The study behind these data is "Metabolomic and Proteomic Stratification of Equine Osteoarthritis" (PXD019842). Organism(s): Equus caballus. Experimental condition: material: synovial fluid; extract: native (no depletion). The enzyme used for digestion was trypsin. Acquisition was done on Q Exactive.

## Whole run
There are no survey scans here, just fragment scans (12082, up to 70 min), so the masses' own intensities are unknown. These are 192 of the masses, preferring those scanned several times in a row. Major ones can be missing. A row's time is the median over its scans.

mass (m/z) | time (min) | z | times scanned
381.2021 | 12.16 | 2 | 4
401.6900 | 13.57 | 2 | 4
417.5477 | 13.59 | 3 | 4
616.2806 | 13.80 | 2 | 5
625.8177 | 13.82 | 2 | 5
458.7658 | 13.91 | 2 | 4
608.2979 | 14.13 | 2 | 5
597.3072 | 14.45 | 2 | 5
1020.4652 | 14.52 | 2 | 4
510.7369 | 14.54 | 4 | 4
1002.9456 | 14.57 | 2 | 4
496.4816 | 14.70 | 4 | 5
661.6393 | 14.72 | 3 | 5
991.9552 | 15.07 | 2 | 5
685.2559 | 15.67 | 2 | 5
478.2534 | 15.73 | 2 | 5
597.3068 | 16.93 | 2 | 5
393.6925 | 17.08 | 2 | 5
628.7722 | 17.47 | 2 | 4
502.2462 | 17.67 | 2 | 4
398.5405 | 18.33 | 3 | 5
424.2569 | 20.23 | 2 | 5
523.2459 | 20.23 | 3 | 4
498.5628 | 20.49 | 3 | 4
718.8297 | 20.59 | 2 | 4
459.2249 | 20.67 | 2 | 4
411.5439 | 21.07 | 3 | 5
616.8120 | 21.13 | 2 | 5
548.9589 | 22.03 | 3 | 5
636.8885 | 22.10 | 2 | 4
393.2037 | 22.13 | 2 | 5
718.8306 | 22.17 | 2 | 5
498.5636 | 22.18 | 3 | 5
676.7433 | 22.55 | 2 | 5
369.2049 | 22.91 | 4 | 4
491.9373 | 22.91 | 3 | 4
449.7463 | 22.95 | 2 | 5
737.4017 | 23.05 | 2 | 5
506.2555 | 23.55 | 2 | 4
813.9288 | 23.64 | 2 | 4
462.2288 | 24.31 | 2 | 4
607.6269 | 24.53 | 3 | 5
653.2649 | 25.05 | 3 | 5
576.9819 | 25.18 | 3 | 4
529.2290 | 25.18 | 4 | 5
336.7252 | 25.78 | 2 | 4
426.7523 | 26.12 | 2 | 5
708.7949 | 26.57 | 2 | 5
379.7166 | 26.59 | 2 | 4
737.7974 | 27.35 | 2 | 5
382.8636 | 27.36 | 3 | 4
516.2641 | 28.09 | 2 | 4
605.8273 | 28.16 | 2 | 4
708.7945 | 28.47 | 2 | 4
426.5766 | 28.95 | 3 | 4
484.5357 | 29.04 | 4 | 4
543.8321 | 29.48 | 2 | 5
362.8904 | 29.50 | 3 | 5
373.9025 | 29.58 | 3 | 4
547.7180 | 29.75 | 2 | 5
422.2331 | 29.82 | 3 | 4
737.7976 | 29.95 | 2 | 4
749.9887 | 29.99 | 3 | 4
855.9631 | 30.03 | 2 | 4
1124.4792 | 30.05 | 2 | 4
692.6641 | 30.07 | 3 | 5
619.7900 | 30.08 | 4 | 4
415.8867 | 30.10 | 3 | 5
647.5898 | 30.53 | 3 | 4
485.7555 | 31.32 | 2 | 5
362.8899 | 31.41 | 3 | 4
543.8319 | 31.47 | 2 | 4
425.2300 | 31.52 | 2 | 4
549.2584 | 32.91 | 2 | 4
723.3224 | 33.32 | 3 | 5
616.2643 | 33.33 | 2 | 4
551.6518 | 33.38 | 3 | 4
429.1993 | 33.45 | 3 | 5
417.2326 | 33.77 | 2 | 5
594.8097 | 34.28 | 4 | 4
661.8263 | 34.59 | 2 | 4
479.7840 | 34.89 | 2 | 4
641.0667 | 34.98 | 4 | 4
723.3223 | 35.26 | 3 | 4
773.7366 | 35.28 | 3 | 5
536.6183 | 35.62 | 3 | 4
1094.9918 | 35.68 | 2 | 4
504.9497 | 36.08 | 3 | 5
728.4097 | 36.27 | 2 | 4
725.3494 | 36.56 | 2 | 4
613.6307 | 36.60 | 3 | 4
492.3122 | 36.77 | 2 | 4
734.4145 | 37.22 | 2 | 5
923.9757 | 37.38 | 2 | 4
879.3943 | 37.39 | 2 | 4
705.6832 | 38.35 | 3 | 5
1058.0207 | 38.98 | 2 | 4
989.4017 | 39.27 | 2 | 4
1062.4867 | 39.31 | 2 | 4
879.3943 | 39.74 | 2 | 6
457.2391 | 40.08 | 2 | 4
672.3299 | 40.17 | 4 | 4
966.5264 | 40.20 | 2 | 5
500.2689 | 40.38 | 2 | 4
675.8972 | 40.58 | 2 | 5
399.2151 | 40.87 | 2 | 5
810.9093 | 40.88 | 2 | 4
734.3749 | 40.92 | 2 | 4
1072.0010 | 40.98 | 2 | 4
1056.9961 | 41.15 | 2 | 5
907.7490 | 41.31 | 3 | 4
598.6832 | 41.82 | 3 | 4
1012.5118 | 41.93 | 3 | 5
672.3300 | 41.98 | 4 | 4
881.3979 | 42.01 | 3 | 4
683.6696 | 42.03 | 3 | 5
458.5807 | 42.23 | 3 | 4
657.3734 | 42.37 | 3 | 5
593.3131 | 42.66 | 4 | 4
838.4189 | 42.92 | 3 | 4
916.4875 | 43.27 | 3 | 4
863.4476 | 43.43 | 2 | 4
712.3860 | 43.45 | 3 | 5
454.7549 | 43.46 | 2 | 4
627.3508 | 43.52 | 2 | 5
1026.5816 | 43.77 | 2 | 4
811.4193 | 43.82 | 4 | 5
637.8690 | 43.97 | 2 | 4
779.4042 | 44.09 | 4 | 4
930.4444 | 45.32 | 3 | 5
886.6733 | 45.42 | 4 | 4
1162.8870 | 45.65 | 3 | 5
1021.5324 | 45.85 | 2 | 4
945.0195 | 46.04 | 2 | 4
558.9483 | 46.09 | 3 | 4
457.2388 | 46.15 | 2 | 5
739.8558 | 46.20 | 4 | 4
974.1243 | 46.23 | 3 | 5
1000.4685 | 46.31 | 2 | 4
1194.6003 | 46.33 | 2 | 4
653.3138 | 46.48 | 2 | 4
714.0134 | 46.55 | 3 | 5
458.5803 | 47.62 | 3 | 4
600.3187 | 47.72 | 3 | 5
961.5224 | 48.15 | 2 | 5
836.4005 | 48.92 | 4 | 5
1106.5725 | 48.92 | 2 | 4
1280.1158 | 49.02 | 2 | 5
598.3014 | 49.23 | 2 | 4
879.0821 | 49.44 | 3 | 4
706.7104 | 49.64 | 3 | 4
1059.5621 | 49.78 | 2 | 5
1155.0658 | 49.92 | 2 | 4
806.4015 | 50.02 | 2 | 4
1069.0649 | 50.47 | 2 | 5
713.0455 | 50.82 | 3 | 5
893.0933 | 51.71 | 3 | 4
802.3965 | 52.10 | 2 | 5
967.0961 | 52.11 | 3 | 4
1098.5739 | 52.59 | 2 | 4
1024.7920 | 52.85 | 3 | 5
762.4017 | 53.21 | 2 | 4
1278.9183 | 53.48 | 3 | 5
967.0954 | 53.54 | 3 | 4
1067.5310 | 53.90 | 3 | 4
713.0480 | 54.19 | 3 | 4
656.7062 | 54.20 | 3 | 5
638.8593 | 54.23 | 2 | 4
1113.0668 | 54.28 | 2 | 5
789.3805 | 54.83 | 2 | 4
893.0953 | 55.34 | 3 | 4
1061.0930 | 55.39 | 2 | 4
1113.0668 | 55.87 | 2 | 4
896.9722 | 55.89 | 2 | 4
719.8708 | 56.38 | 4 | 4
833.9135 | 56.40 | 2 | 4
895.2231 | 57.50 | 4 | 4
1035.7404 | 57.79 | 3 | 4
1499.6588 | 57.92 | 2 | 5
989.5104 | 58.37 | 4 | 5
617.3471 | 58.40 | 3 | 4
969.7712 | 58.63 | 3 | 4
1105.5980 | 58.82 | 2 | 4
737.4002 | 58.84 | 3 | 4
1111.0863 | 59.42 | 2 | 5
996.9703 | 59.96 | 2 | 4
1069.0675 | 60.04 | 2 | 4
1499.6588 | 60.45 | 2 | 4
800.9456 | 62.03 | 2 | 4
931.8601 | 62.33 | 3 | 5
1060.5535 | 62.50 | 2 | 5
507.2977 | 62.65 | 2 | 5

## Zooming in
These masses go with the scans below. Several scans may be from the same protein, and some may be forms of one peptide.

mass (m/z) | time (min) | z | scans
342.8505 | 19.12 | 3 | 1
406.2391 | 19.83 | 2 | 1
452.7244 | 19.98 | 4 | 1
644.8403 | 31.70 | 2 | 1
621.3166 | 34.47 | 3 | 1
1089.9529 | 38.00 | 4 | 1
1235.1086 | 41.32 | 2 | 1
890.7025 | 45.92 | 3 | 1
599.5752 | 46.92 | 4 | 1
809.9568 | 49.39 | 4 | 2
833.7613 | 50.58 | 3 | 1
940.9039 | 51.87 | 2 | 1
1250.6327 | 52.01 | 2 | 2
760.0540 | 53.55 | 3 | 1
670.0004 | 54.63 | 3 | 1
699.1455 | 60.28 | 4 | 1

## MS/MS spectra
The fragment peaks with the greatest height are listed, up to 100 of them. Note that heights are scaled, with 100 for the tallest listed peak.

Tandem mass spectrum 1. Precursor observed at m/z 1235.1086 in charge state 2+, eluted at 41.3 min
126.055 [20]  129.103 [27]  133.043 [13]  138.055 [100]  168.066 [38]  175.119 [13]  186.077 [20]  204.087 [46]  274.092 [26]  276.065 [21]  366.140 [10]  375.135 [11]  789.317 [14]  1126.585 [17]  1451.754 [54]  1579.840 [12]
Interpreted peaks: imm C(cam) at 133.043, y1 at 175.119, b3 at 375.135, b7 at 789.317, y9 at 1126.585, y12 at 1451.754, y13 at 1579.840
Shortlist:
* DVC(+57.02)DKGNTKPIDQYIFELSAR (prob. 90%)

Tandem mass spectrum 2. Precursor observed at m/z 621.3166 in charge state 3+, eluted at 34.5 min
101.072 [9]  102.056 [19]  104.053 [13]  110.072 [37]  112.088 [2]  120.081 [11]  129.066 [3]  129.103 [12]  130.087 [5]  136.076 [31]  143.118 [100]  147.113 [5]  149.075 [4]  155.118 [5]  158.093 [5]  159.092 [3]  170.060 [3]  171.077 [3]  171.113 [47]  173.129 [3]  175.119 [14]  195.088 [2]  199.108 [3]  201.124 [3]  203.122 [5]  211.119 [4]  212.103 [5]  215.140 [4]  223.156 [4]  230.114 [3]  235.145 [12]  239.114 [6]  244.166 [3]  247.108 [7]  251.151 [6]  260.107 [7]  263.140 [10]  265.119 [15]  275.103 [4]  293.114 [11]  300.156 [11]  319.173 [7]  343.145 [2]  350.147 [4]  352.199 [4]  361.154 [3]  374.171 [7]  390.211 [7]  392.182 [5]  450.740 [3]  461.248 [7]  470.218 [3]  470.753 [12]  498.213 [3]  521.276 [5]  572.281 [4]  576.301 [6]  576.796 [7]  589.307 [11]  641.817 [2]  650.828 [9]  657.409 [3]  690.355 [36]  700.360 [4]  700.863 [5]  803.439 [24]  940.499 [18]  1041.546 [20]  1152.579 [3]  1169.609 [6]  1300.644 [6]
Interpreted peaks: imm Q at 101.072, imm E at 102.056, imm M at 104.053, imm H at 110.072, imm R-NH3 at 112.088, int. AG at 129.066, imm Y at 136.076, a2 at 143.118, y1-NH3 at 158.093, b2 at 171.113, y1 at 175.119, int. TH-CO at 211.119, int. QT-H2O at 212.103, int. LT at 215.140, int. HL-CO at 223.156, int. QT at 230.114, int. YV-CO at 235.145, int. TH at 239.114, int. HL at 251.151, int. MQ at 260.107, int. YV at 263.140, int. EY-CO at 265.119, int. EY-H2O at 275.103, int. EY at 293.114, b3 at 300.156, y3 at 319.173, int. MQT-H2O at 343.145, int. THL at 352.199, int. MQT at 361.154, int. EYV-H2O at 374.171, y4 at 390.211, int. EYV at 392.182, y5 at 461.248, y9 2+ at 470.753, int. MQTH at 498.213, y10 2+ at 521.276, y6-NH3 at 572.281, y11-H2O 2+ at 576.301, y11-NH3 2+ at 576.796, y6 at 589.307, y12-H2O 2+ at 641.817, y12 2+ at 650.828, y7 at 690.355, y13 2+ at 700.360, y13 2+ 13C at 700.863, y8 at 803.439, y9 at 940.499, y10 at 1041.546, y11-NH3 at 1152.579, y11 at 1169.609, y12 at 1300.644
Shortlist:
* GLEYVMQTHLTQAAGSR (prob. 99%)

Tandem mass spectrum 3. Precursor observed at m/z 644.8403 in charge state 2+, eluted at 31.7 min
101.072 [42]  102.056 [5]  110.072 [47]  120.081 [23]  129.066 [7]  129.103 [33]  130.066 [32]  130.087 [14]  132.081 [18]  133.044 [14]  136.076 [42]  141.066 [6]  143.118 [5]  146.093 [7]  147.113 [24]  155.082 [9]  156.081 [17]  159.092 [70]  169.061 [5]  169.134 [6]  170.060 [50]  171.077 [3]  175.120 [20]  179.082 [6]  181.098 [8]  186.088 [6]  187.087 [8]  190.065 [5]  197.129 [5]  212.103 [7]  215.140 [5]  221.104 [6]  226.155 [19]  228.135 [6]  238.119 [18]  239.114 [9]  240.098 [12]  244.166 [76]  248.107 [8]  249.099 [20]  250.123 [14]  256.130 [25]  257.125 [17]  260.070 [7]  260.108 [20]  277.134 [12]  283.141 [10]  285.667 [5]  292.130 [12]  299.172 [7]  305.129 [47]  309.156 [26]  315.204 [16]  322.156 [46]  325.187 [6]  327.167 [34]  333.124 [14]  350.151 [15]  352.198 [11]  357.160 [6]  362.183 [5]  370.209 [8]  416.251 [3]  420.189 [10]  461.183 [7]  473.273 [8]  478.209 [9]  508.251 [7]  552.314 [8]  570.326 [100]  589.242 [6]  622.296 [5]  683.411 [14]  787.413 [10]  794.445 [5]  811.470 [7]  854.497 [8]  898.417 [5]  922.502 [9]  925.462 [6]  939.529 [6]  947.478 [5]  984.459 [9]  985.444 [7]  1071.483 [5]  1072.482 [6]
Interpreted peaks: imm Q at 101.072, y1-H2O at 129.103, y1-NH3 at 130.087, imm Y at 136.076, y1 at 147.113, imm W at 159.092, y2-H2O at 226.155, y5-H2O 2+ at 228.135, int. PGT-H2O at 238.119, y2 at 244.166, int. PGT at 256.130, y6 2+ at 285.667, y3 at 315.204, a2 at 322.156, int. PGTA at 327.167, b2 at 350.151, int. QQI at 370.209, y4 at 416.251, int. YQQ at 420.189, b3-NH3 at 461.183, y5 at 473.273, b3 at 478.209, y6-H2O at 552.314, y6 at 570.326, b4-NH3 at 589.242, y7 at 683.411, y8-NH3 at 794.445, y8 at 811.470, y9-NH3 at 922.502, y9 at 939.529
Shortlist:
* WYQQIPGTAPK (prob. 98%)

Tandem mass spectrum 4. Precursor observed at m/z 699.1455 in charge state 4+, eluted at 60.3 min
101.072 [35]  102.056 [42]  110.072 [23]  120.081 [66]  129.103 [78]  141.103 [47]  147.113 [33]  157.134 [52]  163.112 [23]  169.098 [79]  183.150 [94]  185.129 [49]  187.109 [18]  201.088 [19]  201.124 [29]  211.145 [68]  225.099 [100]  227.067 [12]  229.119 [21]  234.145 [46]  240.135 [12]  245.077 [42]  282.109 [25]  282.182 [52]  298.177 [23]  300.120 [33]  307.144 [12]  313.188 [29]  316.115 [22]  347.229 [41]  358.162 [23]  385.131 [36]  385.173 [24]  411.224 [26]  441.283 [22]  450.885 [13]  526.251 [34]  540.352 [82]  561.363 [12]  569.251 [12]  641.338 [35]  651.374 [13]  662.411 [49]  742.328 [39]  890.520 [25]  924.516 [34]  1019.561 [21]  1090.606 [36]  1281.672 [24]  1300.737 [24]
Interpreted peaks: imm Q at 101.072, imm E at 102.056, y1-H2O at 129.103, y1 at 147.113, a2 at 157.134, b2 at 185.129, y2 at 234.145, int. PLA at 282.182, int. VPT at 298.177, b3 at 313.188, int. AED at 316.115, y3 at 347.229, int. DLE at 358.162, int. PTAD at 385.173, int. PLAE at 411.224, b4 at 441.283, int. PLAED at 526.251, b5 at 540.352, y5 at 561.363, b12 2+ at 641.338, y6 at 662.411, y8 at 890.520, b9 at 924.516, y9 at 1019.561, y10 at 1090.606, b12 at 1281.672, y12 at 1300.737
Shortlist:
* LAQKVPTADLEDVLPLAEDITTILSK (prob. 99%)

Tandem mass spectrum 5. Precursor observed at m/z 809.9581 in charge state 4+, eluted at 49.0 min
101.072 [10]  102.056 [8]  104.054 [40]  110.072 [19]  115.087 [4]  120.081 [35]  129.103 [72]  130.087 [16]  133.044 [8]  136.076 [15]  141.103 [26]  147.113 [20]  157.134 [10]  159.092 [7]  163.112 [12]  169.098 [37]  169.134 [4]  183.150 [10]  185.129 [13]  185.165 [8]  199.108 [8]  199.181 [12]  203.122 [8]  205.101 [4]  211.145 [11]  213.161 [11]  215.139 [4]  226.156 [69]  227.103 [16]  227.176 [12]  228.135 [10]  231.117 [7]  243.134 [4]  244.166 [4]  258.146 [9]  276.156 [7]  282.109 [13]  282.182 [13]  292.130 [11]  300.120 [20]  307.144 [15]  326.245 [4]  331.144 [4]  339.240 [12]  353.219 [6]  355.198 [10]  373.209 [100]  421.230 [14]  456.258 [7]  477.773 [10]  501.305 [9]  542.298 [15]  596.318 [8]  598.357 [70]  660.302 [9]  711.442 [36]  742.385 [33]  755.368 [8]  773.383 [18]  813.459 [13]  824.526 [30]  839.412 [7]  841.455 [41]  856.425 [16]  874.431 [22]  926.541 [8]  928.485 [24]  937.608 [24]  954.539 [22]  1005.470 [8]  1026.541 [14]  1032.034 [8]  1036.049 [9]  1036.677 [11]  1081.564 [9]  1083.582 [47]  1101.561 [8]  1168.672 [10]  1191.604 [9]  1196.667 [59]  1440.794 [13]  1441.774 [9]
Interpreted peaks: imm Q at 101.072, imm E at 102.056, imm M at 104.054, imm F at 120.081, y1-H2O at 129.103, y1-NH3 at 130.087, y1 at 147.113, int. LP-CO at 183.150, int. VI-CO at 185.165, int. PE-CO at 199.108, int. LI-CO at 199.181, int. MV-CO at 203.122, int. LP at 211.145, int. VI at 213.161, int. IT at 215.139, int. PK at 226.156, int. PE at 227.103, int. LI at 227.176, int. QV at 228.135, int. MV at 231.117, int. IE at 243.134, y2-H2O at 258.146, y2 at 276.156, int. VLI at 326.245, int. LPK at 339.240, y3-H2O at 355.198, y3 at 373.209, b8 2+ at 421.230, b4 at 456.258, b9 2+ at 477.773, y4 at 501.305, b10 2+ at 542.298, b6-H2O at 596.318, y5 at 598.357, int. PFKGDD at 660.302, y6 at 711.442, b7 at 742.385, b15 2+ at 813.459, y7 at 824.526, b8 at 841.455, a9 at 926.541, b17 2+ at 928.485, y8 at 937.608, b9 at 954.539, b19-H2O 2+ at 1026.541, y9 at 1036.677, b10 at 1083.582, a11 at 1168.672, b11 at 1196.667, b13 at 1440.794
Shortlist:
* RVAEGTQVIELPFKGDDITMVLILPKPEK (prob. 99%)

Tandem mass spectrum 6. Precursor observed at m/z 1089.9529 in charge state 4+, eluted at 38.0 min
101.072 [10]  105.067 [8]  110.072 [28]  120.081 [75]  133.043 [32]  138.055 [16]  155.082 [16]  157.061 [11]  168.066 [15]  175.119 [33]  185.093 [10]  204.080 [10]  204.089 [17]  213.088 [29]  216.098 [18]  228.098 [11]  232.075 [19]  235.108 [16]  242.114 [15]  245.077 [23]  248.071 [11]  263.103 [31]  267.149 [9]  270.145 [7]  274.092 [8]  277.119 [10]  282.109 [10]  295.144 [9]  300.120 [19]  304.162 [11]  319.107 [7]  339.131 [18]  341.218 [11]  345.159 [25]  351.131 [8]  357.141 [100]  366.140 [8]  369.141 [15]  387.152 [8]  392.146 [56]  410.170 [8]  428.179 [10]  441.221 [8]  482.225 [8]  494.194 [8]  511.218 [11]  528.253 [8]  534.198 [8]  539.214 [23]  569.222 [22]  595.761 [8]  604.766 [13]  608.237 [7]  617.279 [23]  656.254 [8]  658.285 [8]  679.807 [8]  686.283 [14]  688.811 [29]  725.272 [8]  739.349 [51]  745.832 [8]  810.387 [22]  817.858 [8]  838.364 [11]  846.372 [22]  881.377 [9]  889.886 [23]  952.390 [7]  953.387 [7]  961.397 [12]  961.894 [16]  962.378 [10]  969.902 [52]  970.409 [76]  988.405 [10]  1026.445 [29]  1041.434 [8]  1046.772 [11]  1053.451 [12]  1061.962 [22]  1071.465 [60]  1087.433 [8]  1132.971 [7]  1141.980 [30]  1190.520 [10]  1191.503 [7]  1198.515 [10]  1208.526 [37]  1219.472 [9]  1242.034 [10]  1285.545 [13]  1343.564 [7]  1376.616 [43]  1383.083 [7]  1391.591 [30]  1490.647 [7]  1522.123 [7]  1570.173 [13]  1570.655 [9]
Interpreted peaks: imm Q at 101.072, imm H at 110.072, imm F at 120.081, imm C(cam) at 133.043, int. PG at 155.082, y1 at 175.119, int. DP-CO at 185.093, int. C(+57.02)A-CO at 204.080, int. DP at 213.088, int. SQ at 216.098, int. C(+57.02)A at 232.075, a2 at 235.108, int. PGS at 242.114, int. DE at 245.077, int. SC(+57.02) at 248.071, b2 at 263.103, int. FF-CO at 267.149, int. EF at 277.119, int. SDP-H2O at 282.109, int. FF at 295.144, int. SDP at 300.120, y2 at 304.162, int. SC(+57.02)A at 319.107, int. LC(+57.02)A at 345.159, int. PGSD at 357.141, int. PDSS at 387.152, b3 at 392.146, y3 at 441.221, a4 at 511.218, y4 at 528.253, b4 at 539.214, int. PGSDPD at 569.222, y10-H2O 2+ at 595.761, y10 2+ at 604.766, a5 at 658.285, y12-H2O 2+ at 679.807, b5 at 686.283, y12 2+ at 688.811, y6 at 739.349, y13 2+ at 745.832, y7 at 810.387, y15 2+ at 817.858, y16 2+ at 846.372, y17-NH3 2+ at 881.377, y17 2+ at 889.886, y8-NH3 at 953.387, y18-NH3 2+ at 961.397, y18-NH3 2+ 13C at 961.894, y18 2+ at 969.902, y8 at 970.409, b8 at 988.405, y19 2+ at 1026.445, y30 3+ at 1046.772, y9-H2O at 1053.451, y20 2+ at 1061.962, y9 at 1071.465, y21-H2O 2+ at 1132.971, y21 2+ at 1141.980, y10-H2O at 1190.520, y10-NH3 at 1191.503, y22 2+ at 1198.515, y10 at 1208.526, b10 at 1219.472, y23 2+ at 1242.034, y24 2+ at 1285.545, y12 at 1376.616, y26-NH3 2+ at 1383.083, y26 2+ at 1391.591, y13 at 1490.647
Shortlist:
* FDEFFSQSC(+57.02)APGSDPDSSLC(+57.02)ALC(+57.02)SGGSNPAHTC(+57.02)APNSHER (prob. 99%)

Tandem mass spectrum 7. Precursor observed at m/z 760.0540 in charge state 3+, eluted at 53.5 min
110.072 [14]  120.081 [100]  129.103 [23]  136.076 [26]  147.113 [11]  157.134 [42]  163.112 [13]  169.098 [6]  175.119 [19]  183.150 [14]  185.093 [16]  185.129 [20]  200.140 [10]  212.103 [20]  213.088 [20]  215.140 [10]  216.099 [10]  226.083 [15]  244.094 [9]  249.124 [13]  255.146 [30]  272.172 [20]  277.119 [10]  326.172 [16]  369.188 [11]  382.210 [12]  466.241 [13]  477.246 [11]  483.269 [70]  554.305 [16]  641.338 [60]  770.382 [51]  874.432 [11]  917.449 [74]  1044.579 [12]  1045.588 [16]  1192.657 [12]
Interpreted peaks: imm F at 120.081, imm Y at 136.076, a2 at 157.134, int. AP at 169.098, y1 at 175.119, b2 at 185.129, int. PN at 212.103, int. TI at 215.140, int. GSA at 216.099, int. EN-H2O at 226.083, int. EN at 244.094, int. FE-CO at 249.124, y2-NH3 at 255.146, y2 at 272.172, int. FE at 277.119, y3-NH3 at 369.188, b5-H2O at 382.210, y4-NH3 at 466.241, y4 at 483.269, y5 at 554.305, y6 at 641.338, y7 at 770.382, b9-H2O at 874.432, y8 at 917.449
Shortlist:
* ALGSAIDYTIENIFESAPNPR (prob. 90%)

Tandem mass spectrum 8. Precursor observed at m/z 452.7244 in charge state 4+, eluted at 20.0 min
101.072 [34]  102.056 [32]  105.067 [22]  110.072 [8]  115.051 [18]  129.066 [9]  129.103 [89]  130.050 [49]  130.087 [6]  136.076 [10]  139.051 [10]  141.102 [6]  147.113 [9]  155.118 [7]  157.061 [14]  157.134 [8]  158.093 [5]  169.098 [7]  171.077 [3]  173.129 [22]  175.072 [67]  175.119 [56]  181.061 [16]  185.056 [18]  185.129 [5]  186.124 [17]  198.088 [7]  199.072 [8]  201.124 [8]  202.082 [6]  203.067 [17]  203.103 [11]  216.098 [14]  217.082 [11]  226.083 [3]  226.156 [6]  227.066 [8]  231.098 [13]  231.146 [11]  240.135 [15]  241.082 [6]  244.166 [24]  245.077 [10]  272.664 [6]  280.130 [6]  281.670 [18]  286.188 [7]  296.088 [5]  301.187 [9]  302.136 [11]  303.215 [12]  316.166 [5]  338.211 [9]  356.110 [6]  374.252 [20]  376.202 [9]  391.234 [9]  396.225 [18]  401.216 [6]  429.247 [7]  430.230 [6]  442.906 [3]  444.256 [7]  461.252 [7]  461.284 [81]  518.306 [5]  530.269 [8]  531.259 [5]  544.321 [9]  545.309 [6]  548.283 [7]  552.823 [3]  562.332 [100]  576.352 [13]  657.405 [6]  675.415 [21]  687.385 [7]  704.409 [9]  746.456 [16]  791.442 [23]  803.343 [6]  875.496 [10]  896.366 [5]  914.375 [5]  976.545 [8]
Interpreted peaks: imm Q at 101.072, imm E at 102.056, int. AL-CO at 157.134, y1-NH3 at 158.093, a2 at 175.072, y1 at 175.119, b2-H2O at 185.056, int. AL at 185.129, int. SQ-H2O at 198.088, b2 at 203.067, int. TE-CO at 203.103, int. SQ at 216.098, int. DE-CO at 217.082, int. DE-H2O at 227.066, int. TE at 231.098, y4 2+ at 231.146, int. DE at 245.077, y5-H2O 2+ at 272.664, y5 2+ at 281.670, y2-NH3 at 286.188, int. TEA at 302.136, y2 at 303.215, y6 2+ at 338.211, y3 at 374.252, y8-H2O 2+ at 429.247, int. KTEA at 430.230, y4-NH3 at 444.256, y4 at 461.284, y5-H2O at 544.321, y5-NH3 at 545.309, y10 2+ at 552.823, y5 at 562.332, y6-H2O at 657.405, y6 at 675.415, y7 at 746.456, y8 at 875.496, y9 at 976.545
Shortlist:
* DSQDEEKTEALTSAKR (prob. 99%)

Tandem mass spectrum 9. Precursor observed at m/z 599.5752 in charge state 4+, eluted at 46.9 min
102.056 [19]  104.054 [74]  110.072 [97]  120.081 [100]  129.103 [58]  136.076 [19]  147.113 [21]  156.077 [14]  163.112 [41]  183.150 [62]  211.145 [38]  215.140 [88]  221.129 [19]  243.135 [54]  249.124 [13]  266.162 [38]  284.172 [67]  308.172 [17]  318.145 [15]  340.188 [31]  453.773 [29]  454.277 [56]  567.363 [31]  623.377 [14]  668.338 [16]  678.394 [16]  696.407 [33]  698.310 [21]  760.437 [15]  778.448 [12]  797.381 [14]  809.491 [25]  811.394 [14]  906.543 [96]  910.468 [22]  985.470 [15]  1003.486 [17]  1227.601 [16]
Interpreted peaks: imm E at 102.056, imm M at 104.054, imm H at 110.072, imm F at 120.081, y1-H2O at 129.103, y1 at 147.113, int. LP-CO at 183.150, int. LP at 211.145, a2 at 215.140, int. TF-CO at 221.129, b2 at 243.135, int. TF at 249.124, y2-H2O at 266.162, y2 at 284.172, int. GLH at 308.172, int. PLE at 340.188, y8 2+ at 453.773, y4 at 454.277, y5 at 567.363, int. PLEIGL at 623.377, y6-H2O at 678.394, y6 at 696.407, b7 at 698.310, y7 at 809.491, b8 at 811.394, y8 at 906.543, b9 at 910.468, b12-H2O at 1227.601
Shortlist:
* IEGSSSHLVTFSMLPLEIGLHK (prob. 99%)

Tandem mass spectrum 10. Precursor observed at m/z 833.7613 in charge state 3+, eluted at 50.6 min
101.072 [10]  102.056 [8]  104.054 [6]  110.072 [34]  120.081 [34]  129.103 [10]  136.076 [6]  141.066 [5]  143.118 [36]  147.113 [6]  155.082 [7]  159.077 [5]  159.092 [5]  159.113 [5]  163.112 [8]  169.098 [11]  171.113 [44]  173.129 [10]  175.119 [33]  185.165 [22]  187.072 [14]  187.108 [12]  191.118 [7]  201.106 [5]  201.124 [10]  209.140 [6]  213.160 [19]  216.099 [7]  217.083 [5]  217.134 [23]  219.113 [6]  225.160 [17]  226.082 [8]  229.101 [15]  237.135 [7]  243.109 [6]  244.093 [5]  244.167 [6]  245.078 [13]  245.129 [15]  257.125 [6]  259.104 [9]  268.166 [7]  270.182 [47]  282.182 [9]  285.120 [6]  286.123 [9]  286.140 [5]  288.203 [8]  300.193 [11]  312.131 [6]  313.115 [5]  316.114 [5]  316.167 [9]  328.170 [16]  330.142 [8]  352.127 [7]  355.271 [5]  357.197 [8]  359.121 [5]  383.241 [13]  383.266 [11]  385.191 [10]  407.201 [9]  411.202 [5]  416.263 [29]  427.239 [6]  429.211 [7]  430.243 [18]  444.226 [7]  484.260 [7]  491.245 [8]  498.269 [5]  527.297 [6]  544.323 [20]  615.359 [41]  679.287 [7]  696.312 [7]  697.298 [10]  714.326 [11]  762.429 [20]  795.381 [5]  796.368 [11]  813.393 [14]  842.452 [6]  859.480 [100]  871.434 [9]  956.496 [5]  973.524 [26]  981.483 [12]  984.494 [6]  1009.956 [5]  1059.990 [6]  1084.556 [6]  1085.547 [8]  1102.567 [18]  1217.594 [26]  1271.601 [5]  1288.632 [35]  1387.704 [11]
Interpreted peaks: imm Q at 101.072, imm E at 102.056, imm M at 104.054, imm F at 120.081, int. VA-CO at 143.118, int. GP at 155.082, int. AD-CO at 159.077, a2 at 159.113, b2-H2O at 169.098, int. VA at 171.113, int. SL-CO at 173.129, y1 at 175.119, int. LV-CO at 185.165, int. AD at 187.072, b2 at 187.108, int. FA-CO at 191.118, int. PM-CO at 201.106, int. SL at 201.124, int. LV at 213.160, int. EN-CO at 216.099, int. DE-CO at 217.083, int. PF-CO at 217.134, int. FA at 219.113, int. EN-H2O at 226.082, int. PM at 229.101, int. NGA at 243.109, int. EN at 244.093, int. DE at 245.078, int. PF at 245.129, int. AQG at 257.125, int. SNG at 259.104, int. VSL-H2O at 282.182, int. GPM at 286.123, int. VAD at 286.140, y2 at 288.203, int. VSL at 300.193, int. ADE at 316.114, int. PFA at 316.167, int. PMV at 328.170, int. SNGA at 330.142, int. DEN at 359.121, int. GPMV at 385.191, b5-H2O at 411.202, y4 at 416.263, int. PMVV at 427.239, b5 at 429.211, y8 2+ at 430.243, int. PFAQ at 444.226, y5-NH3 at 527.297, y5 at 544.323, y6 at 615.359, b8-H2O at 696.312, b8-NH3 at 697.298, b8 at 714.326, y7 at 762.429, b9-H2O at 795.381, b9-NH3 at 796.368, b9 at 813.393, y8-NH3 at 842.452, y8 at 859.480, y9-NH3 at 956.496, y9 at 973.524, b11-H2O at 981.483, y10-H2O at 1084.556, y10-NH3 at 1085.547, y10 at 1102.567, y11 at 1217.594, y12-NH3 at 1271.601, y12 at 1288.632, y13 at 1387.704
Shortlist:
* VSNGAGPMVVSLVADENPFAQGALR (prob. 99%)

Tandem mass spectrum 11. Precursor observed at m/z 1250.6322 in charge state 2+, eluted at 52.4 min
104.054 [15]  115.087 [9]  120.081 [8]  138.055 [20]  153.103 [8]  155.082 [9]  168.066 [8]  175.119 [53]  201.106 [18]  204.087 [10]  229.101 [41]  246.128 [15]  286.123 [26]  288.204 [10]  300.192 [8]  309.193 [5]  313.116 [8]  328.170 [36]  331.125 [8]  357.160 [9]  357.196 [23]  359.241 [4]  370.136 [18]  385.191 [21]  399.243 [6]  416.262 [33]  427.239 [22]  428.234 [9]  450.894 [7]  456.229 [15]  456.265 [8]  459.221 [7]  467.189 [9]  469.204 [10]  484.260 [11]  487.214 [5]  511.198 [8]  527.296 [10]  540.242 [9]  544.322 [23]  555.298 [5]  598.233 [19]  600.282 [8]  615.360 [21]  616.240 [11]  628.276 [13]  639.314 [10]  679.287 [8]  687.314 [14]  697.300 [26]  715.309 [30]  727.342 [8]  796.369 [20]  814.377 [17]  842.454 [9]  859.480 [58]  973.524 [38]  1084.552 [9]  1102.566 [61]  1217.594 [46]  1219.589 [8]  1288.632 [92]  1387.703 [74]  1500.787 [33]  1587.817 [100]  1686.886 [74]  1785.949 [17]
Against scan 10, the neutral mass is about 0.99 Da heavier. Shared peaks include scan 10's y5, y6, y8, y9, y10, y11, y12 and y13. Moved by the same mass: scan 10's b8 to 715.309, b9 to 814.377.
Interpreted peaks: imm M at 104.054, imm F at 120.081, int. GP at 155.082, y1 at 175.119, int. PM-CO at 201.106, int. PM at 229.101, int. GPM at 286.123, y2 at 288.204, int. VSL at 300.192, int. PMV at 328.170, int. SN(+0.98)GA at 331.125, int. AGPM at 357.160, y3 at 359.241, int. GPMV at 385.191, y4 at 416.262, int. PMVV at 427.239, a6 at 459.221, b6-H2O at 469.204, b6 at 487.214, y5-NH3 at 527.296, y5 at 544.322, y6 at 615.360, a8 at 687.314, b8-H2O at 697.300, b8 at 715.309, b9-H2O at 796.369, b9 at 814.377, y8-NH3 at 842.454, y8 at 859.480, y9 at 973.524, y10-H2O at 1084.552, y10 at 1102.566, y11 at 1217.594, y12 at 1288.632, y13 at 1387.703, y14 at 1500.787, y15 at 1587.817, y16 at 1686.886, y17 at 1785.949
Shortlist:
* VSN(+0.98)GAGPMVVSLVADENPFAQGALR (prob. 90%)

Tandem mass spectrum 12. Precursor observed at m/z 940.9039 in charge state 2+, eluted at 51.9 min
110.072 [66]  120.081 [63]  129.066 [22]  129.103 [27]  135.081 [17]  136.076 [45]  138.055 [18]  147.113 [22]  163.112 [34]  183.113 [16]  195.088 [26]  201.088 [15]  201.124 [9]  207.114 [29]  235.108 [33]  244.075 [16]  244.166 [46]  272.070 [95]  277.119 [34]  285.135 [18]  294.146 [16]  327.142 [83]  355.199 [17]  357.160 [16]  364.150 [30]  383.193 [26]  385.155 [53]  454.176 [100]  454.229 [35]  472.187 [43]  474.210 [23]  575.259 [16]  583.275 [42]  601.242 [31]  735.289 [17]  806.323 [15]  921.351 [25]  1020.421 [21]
Interpreted peaks: imm H at 110.072, imm F at 120.081, int. LS-H2O at 183.113, int. HG at 195.088, int. LS at 201.124, int. SF-CO at 207.114, int. SF at 235.108, a2 at 244.075, b2 at 272.070, int. FE at 277.119, int. FH at 285.135, y3 at 327.142, a3 at 357.160, int. SFE at 364.150, b3 at 385.155, b4-H2O at 454.176, b4 at 472.187, y4 at 474.210, y5 at 575.259, b5-H2O at 601.242, y6 at 735.289, y7 at 806.323, y8 at 921.351, y9 at 1020.421
Shortlist:
* (-17.03)-QC(+57.02)LSFELVDAC(+57.02)TFHGN (prob. 99%)

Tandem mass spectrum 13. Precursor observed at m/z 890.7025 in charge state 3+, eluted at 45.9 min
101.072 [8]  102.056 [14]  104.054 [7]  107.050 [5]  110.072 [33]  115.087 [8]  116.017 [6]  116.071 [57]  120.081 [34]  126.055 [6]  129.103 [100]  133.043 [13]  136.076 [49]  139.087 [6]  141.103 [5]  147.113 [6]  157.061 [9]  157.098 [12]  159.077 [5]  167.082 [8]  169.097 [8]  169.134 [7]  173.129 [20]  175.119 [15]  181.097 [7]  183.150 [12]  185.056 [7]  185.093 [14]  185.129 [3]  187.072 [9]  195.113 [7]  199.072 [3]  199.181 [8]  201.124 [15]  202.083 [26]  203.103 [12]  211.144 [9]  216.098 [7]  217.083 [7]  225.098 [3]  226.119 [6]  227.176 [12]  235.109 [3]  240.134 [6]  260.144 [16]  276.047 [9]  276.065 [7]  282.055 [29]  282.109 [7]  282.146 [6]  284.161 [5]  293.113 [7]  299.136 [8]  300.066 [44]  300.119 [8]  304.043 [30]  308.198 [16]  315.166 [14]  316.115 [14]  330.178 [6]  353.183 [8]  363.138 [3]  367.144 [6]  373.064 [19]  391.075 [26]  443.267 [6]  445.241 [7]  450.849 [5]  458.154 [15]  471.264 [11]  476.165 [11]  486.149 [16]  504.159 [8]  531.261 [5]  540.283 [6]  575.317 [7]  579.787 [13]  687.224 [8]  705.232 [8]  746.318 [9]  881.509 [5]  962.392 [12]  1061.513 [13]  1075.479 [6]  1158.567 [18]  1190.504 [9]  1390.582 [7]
Interpreted peaks: imm E at 102.056, imm M at 104.054, a1 at 116.017, y1 at 116.071, imm C(cam) at 133.043, imm Y at 136.076, y2-H2O at 185.093, y2 at 203.103, a2 at 276.047, int. SPP at 282.146, y3-H2O at 299.136, y3-NH3 at 300.119, b2 at 304.043, int. PPL at 308.198, int. SIN at 315.166, int. DAE at 316.115, int. KNS at 330.178, b3-H2O at 373.064, b3 at 391.075, y4 at 445.241, int. PPLY at 471.264, a4 at 476.165, b4-H2O at 486.149, b4 at 504.159, b6-H2O at 687.224, b6 at 705.232, int. PPLYC(+57.02)D at 746.318
Shortlist:
* C(+39.99)C(+57.02)SINSPPLYC(+57.02)DSEIDAEMKNSP (prob. 40%)

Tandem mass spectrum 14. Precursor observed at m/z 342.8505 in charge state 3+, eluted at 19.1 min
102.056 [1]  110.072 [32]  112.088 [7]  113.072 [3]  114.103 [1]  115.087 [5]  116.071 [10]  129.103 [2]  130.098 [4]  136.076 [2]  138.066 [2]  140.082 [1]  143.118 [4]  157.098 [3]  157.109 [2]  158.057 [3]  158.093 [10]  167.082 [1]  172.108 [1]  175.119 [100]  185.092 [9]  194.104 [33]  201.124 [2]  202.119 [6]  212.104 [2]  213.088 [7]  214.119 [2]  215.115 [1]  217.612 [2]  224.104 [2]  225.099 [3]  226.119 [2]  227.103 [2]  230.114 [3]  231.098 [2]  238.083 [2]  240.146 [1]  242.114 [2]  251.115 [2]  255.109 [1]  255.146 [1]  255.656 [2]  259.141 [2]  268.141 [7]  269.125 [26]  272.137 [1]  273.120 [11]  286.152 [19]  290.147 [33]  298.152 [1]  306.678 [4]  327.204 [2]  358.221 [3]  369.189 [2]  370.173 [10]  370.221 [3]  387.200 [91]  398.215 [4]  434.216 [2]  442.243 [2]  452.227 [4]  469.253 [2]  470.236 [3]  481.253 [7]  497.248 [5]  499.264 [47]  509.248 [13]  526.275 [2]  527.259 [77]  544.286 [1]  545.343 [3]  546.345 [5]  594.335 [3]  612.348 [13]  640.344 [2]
Interpreted peaks: a1 at 102.056, imm R-NH3 at 112.088, int. PS-CO at 157.098, y1-H2O at 157.109, y1-NH3 at 158.093, int. PS-H2O at 167.082, y1 at 175.119, int. PS at 185.092, y3 2+ at 194.104, int. PD at 213.088, int. PSG-H2O at 224.104, int. PSG at 242.114, b2-H2O at 268.141, b2-NH3 at 269.125, y2-H2O at 272.137, y2-NH3 at 273.120, b2 at 286.152, y2 at 290.147, y3-H2O at 369.189, y3-NH3 at 370.173, y3 at 387.200, int. RPSG at 398.215, a4 at 442.243, b4-H2O at 452.227, b4 at 470.236, a5 at 499.264, b5-H2O at 509.248, b5 at 527.259, a6 at 612.348, b6 at 640.344
Shortlist:
* ERPSGIPDR (prob. 99%)

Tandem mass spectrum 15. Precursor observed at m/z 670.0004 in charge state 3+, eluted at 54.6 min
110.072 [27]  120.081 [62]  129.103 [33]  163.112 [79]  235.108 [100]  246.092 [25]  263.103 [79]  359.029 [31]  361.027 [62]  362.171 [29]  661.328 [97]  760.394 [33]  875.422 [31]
Interpreted peaks: imm F at 120.081, a2 at 235.108, int. MN at 246.092, b2 at 263.103, b3 at 362.171, y6 at 661.328, y7 at 760.394, y8 at 875.422
Shortlist:
* DFVMNIVNSLDVGSDNIR (prob. 90%)

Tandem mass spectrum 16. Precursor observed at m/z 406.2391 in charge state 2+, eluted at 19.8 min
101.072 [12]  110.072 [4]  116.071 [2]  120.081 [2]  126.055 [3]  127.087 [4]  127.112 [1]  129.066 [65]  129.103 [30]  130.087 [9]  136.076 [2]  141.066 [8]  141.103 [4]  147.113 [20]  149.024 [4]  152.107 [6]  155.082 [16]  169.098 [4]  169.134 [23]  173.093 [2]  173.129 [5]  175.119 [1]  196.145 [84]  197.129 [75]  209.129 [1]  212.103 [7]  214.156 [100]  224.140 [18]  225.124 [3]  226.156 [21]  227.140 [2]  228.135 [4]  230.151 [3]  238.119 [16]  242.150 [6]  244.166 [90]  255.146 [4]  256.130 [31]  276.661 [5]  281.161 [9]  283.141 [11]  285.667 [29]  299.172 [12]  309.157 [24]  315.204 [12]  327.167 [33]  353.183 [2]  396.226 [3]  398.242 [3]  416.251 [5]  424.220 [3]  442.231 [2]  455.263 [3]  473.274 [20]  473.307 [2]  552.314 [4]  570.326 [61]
Against scan 3, this peptide measures about 477.20 Da lighter. Shared peaks include scan 3's y1, y2, y3, y4, y5, y6 and y6 2+.
Interpreted peaks: a1 at 101.072, int. PG-CO at 127.087, y1-H2O at 129.103, y1-NH3 at 130.087, int. AP-CO at 141.103, y1 at 147.113, int. PG at 155.082, int. AP at 169.098, int. TA at 173.093, a2 at 214.156, b2-H2O at 224.140, b2-NH3 at 225.124, y2-H2O at 226.156, y2-NH3 at 227.140, y5-H2O 2+ at 228.135, int. PGT-H2O at 238.119, b2 at 242.150, y2 at 244.166, int. PGT at 256.130, y6-H2O 2+ at 276.661, y6 2+ at 285.667, y3 at 315.204, int. PGTA at 327.167, b4 at 396.226, y4-H2O at 398.242, y4 at 416.251, int. PGTAP at 424.220, y5-H2O at 455.263, y5 at 473.274, y6-H2O at 552.314, y6 at 570.326
Shortlist:
* QIPGTAPK (prob. 99%)

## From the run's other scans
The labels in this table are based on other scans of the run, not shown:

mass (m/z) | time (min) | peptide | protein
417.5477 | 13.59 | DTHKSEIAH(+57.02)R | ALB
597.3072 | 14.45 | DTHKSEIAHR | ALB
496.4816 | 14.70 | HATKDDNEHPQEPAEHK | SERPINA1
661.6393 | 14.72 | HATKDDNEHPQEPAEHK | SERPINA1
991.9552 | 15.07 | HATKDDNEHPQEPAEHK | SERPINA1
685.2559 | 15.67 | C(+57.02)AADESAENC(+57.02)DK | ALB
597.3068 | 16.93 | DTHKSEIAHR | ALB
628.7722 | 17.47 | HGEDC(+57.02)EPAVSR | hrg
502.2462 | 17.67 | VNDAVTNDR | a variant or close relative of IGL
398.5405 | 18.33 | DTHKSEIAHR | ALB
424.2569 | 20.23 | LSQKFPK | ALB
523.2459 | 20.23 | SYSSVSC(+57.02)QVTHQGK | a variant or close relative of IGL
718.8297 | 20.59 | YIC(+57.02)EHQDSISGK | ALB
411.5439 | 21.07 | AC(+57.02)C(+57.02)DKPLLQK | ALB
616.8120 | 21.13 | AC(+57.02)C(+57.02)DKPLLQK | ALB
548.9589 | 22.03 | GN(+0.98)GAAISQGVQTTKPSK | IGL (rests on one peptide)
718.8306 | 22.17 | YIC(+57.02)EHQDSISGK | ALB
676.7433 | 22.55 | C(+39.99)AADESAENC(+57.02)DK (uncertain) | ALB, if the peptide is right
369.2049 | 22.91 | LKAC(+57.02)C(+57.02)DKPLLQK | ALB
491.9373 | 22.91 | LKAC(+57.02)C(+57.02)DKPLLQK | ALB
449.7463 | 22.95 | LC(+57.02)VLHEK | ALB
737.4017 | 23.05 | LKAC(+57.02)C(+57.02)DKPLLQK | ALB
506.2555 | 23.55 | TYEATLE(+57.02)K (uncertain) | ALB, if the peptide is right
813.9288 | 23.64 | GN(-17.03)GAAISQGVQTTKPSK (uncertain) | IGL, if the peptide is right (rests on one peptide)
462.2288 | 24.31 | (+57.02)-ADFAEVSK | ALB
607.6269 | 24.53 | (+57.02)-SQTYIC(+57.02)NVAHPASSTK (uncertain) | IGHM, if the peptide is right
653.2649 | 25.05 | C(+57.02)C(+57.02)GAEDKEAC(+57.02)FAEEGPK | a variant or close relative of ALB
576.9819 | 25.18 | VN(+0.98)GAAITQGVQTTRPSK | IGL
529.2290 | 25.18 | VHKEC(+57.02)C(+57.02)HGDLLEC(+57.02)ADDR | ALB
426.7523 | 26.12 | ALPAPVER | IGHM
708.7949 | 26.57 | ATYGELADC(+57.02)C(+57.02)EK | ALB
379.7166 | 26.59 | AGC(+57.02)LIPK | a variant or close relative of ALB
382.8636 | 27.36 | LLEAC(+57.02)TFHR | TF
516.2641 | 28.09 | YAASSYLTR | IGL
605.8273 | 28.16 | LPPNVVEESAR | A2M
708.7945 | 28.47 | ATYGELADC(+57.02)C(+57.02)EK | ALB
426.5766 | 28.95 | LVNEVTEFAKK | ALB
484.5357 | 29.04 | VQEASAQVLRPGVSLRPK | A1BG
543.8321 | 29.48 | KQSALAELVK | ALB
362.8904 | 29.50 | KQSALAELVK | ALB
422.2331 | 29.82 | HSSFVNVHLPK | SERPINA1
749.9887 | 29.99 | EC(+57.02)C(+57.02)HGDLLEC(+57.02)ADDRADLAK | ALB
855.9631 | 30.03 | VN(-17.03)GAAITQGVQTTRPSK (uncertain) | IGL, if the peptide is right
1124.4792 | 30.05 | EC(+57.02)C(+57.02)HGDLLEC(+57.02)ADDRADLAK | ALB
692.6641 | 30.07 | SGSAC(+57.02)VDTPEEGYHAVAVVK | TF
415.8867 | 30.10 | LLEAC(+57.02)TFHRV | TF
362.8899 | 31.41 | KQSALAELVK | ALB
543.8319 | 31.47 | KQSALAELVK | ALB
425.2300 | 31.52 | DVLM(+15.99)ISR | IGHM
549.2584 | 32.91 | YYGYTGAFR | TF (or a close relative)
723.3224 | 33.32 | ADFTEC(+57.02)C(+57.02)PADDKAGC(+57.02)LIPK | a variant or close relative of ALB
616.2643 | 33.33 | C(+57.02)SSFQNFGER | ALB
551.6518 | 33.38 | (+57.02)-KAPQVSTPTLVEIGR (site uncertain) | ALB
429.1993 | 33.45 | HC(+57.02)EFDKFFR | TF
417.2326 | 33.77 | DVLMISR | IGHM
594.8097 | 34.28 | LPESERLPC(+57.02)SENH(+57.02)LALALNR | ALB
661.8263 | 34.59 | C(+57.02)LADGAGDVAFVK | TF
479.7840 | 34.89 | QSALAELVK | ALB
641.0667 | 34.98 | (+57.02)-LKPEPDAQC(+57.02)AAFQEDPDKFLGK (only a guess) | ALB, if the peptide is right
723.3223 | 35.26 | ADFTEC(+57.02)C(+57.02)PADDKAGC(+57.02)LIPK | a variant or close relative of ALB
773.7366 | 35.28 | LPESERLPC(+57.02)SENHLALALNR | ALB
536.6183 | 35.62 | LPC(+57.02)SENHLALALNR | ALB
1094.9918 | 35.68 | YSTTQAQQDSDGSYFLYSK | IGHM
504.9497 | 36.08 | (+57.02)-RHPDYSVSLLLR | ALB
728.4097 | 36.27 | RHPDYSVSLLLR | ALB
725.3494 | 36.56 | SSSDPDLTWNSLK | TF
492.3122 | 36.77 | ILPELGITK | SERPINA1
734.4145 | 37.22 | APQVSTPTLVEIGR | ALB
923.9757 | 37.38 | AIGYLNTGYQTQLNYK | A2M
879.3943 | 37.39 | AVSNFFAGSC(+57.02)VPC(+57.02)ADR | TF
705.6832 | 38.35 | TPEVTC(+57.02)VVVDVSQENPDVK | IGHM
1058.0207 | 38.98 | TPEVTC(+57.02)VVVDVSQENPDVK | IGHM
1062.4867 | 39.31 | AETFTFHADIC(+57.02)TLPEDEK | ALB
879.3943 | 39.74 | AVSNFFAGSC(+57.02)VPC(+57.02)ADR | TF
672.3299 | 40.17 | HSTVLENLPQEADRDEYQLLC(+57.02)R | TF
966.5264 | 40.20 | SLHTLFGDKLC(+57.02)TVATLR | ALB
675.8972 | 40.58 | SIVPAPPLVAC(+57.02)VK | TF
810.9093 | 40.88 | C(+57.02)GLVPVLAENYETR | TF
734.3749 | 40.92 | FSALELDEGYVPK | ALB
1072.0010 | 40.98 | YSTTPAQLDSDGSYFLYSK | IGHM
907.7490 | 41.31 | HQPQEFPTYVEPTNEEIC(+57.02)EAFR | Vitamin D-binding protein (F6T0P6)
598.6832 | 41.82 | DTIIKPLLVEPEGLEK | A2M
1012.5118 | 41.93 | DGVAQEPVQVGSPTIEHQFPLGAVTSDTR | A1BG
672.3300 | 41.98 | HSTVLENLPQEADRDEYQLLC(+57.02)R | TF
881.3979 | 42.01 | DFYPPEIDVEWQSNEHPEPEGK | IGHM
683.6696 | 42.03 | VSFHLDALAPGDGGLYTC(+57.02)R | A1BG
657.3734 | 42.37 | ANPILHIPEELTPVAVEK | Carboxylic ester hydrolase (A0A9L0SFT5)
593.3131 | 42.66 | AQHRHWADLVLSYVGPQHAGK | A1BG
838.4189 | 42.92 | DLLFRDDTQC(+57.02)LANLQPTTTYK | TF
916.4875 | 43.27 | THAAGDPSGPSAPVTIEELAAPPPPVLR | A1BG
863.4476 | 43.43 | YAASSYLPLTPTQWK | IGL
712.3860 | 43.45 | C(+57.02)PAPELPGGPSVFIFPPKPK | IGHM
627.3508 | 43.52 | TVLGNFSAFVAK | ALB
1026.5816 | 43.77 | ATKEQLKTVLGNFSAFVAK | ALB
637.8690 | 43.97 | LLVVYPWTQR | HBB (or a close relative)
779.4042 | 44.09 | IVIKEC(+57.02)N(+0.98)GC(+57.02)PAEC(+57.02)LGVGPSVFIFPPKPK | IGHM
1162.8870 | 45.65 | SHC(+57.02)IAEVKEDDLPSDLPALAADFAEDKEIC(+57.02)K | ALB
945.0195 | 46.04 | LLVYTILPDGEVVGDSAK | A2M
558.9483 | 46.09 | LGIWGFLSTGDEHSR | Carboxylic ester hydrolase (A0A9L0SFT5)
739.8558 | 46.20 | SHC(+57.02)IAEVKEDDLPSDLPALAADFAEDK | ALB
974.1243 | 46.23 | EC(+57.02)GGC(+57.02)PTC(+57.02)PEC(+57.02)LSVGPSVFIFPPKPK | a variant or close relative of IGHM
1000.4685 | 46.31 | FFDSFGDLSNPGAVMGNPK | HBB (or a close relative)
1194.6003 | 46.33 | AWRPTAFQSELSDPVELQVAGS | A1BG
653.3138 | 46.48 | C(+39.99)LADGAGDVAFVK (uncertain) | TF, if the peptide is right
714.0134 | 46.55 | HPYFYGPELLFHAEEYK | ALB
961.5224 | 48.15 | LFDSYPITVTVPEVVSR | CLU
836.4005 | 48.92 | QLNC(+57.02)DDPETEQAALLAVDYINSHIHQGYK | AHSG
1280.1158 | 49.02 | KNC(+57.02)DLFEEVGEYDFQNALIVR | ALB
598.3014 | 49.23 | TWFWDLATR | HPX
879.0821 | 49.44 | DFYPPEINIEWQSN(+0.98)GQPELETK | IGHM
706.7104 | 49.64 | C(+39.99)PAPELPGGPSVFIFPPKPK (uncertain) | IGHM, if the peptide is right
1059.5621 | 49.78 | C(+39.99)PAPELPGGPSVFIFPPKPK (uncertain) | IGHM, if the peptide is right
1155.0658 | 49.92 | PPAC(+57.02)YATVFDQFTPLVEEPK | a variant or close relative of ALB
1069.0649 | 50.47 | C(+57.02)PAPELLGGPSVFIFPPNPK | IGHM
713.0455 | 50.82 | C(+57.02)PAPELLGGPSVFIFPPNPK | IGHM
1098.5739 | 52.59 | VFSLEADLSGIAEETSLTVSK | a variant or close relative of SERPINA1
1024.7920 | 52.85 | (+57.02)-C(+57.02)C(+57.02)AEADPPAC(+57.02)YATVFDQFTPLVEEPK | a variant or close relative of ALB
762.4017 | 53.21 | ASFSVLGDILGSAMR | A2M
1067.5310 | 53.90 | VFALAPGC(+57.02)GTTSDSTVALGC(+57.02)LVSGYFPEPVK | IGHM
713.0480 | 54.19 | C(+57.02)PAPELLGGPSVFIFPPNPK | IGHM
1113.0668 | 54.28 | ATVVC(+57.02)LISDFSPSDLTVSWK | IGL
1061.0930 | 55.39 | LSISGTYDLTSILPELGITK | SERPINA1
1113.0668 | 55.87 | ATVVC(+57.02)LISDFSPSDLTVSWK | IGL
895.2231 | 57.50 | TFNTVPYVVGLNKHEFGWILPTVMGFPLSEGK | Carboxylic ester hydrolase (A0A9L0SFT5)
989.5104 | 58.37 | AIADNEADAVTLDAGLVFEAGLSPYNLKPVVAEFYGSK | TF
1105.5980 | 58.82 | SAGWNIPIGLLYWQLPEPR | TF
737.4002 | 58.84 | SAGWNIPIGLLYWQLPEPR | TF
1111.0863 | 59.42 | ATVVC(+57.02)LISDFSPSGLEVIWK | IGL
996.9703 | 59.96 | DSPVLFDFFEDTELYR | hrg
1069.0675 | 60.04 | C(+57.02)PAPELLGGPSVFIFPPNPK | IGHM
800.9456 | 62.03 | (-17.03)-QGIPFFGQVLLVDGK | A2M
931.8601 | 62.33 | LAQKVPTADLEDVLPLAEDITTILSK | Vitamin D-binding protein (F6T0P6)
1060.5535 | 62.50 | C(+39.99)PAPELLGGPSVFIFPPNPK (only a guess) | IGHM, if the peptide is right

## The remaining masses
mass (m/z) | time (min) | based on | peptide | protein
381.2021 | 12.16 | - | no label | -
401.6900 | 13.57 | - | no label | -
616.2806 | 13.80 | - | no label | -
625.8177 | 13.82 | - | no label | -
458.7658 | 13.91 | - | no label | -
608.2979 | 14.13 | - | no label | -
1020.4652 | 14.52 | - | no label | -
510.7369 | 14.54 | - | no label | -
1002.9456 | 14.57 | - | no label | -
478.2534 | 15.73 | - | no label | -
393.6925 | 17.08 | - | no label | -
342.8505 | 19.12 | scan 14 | ERPSGIPDR | a variant or close relative of IGL
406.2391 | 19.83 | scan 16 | QIPGTAPK | IGL
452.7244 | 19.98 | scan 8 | DSQDEEKTEALTSAKR | GSN
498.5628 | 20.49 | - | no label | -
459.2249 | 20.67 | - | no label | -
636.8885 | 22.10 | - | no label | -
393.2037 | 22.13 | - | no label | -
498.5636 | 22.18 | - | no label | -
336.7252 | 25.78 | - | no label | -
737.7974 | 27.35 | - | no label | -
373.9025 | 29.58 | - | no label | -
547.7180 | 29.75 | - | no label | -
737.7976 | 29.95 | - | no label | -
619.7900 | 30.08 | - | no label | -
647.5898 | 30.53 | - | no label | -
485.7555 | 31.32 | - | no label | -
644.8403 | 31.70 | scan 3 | WYQQIPGTAPK | a variant or close relative of IGL
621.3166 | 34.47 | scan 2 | GLEYVMQTHLTQAAGSR | COL6A3
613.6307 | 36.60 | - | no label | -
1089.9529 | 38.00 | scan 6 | FDEFFSQSC(+57.02)APGSDPDSSLC(+57.02)ALC(+57.02)SGGSNPAHTC(+57.02)APNSHER | Transferrin (F6PKE1)
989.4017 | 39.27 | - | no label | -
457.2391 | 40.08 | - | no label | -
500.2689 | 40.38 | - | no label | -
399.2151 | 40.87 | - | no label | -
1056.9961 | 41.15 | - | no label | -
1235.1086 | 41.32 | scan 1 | DVC(+57.02)DKGNTKPIDQYIFELSAR | Vitamin D-binding protein (F6T0P6)
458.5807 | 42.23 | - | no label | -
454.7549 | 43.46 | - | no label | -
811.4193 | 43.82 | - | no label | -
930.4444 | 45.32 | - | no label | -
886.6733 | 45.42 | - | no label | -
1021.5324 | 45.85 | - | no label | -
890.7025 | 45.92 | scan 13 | C(+39.99)C(+57.02)SINSPPLYC(+57.02)DSEIDAEMKNSP (only a guess) | Vitamin D-binding protein (F6T0P6), if the peptide is right
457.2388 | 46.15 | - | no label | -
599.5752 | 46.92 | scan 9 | IEGSSSHLVTFSMLPLEIGLHK | Complement C5 (A0A9L0RMF3)
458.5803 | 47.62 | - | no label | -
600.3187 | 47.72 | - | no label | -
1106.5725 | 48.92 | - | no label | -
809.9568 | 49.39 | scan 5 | RVAEGTQVIELPFKGDDITMVLILPKPEK | SERPINC1
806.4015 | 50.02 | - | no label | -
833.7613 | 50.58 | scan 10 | VSNGAGPMVVSLVADENPFAQGALR | GSN
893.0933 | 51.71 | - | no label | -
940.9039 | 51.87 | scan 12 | (-17.03)-QC(+57.02)LSFELVDAC(+57.02)TFHGN | Transferrin (F6PKE1)
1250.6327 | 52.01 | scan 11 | VSN(+0.98)GAGPMVVSLVADENPFAQGALR | GSN
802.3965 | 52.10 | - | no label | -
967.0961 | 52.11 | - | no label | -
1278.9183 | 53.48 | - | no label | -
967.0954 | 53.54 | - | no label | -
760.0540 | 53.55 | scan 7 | ALGSAIDYTIENIFESAPNPR | COL6A3
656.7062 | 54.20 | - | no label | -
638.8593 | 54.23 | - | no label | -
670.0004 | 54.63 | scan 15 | DFVMNIVNSLDVGSDNIR | COL6A3
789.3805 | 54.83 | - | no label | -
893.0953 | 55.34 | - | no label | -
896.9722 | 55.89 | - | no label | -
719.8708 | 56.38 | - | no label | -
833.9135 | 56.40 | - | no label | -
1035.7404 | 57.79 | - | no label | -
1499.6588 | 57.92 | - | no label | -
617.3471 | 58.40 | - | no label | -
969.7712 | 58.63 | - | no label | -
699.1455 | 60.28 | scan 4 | LAQKVPTADLEDVLPLAEDITTILSK | Vitamin D-binding protein (F6T0P6)
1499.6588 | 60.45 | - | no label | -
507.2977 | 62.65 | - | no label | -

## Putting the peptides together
- Scans 1 and 4: 2 peptides of Vitamin D-binding protein (GC, F6T0P6). These scans cover residues 253-278 and 347-367 of its 488 residues. Scan 13 may belong here too.
- Scans 2, 7 and 15: 3 peptides of Collagen alpha-3(VI) chain (COL6A3, A0A5F5PTP6). These scans cover residues 227-243, 766-783 and 2820-2840 of its 3273 residues.
- Scans 3, 14 and 16: 3 peptides of Immmunoglobulin lambda light chain variable region (IGL, A0A0A1E6K4) or of its close relatives.
- Scans 6 and 12: 2 peptides of Transferrin (TF, F6PKE1). These scans cover residues 452-491 and 641-656 of its 656 residues.
- Scans 8, 10 and 11: 2 peptides of Gelsolin (GSN, Q28372). These scans cover residues 252-276 and 663-678 of its 731 residues.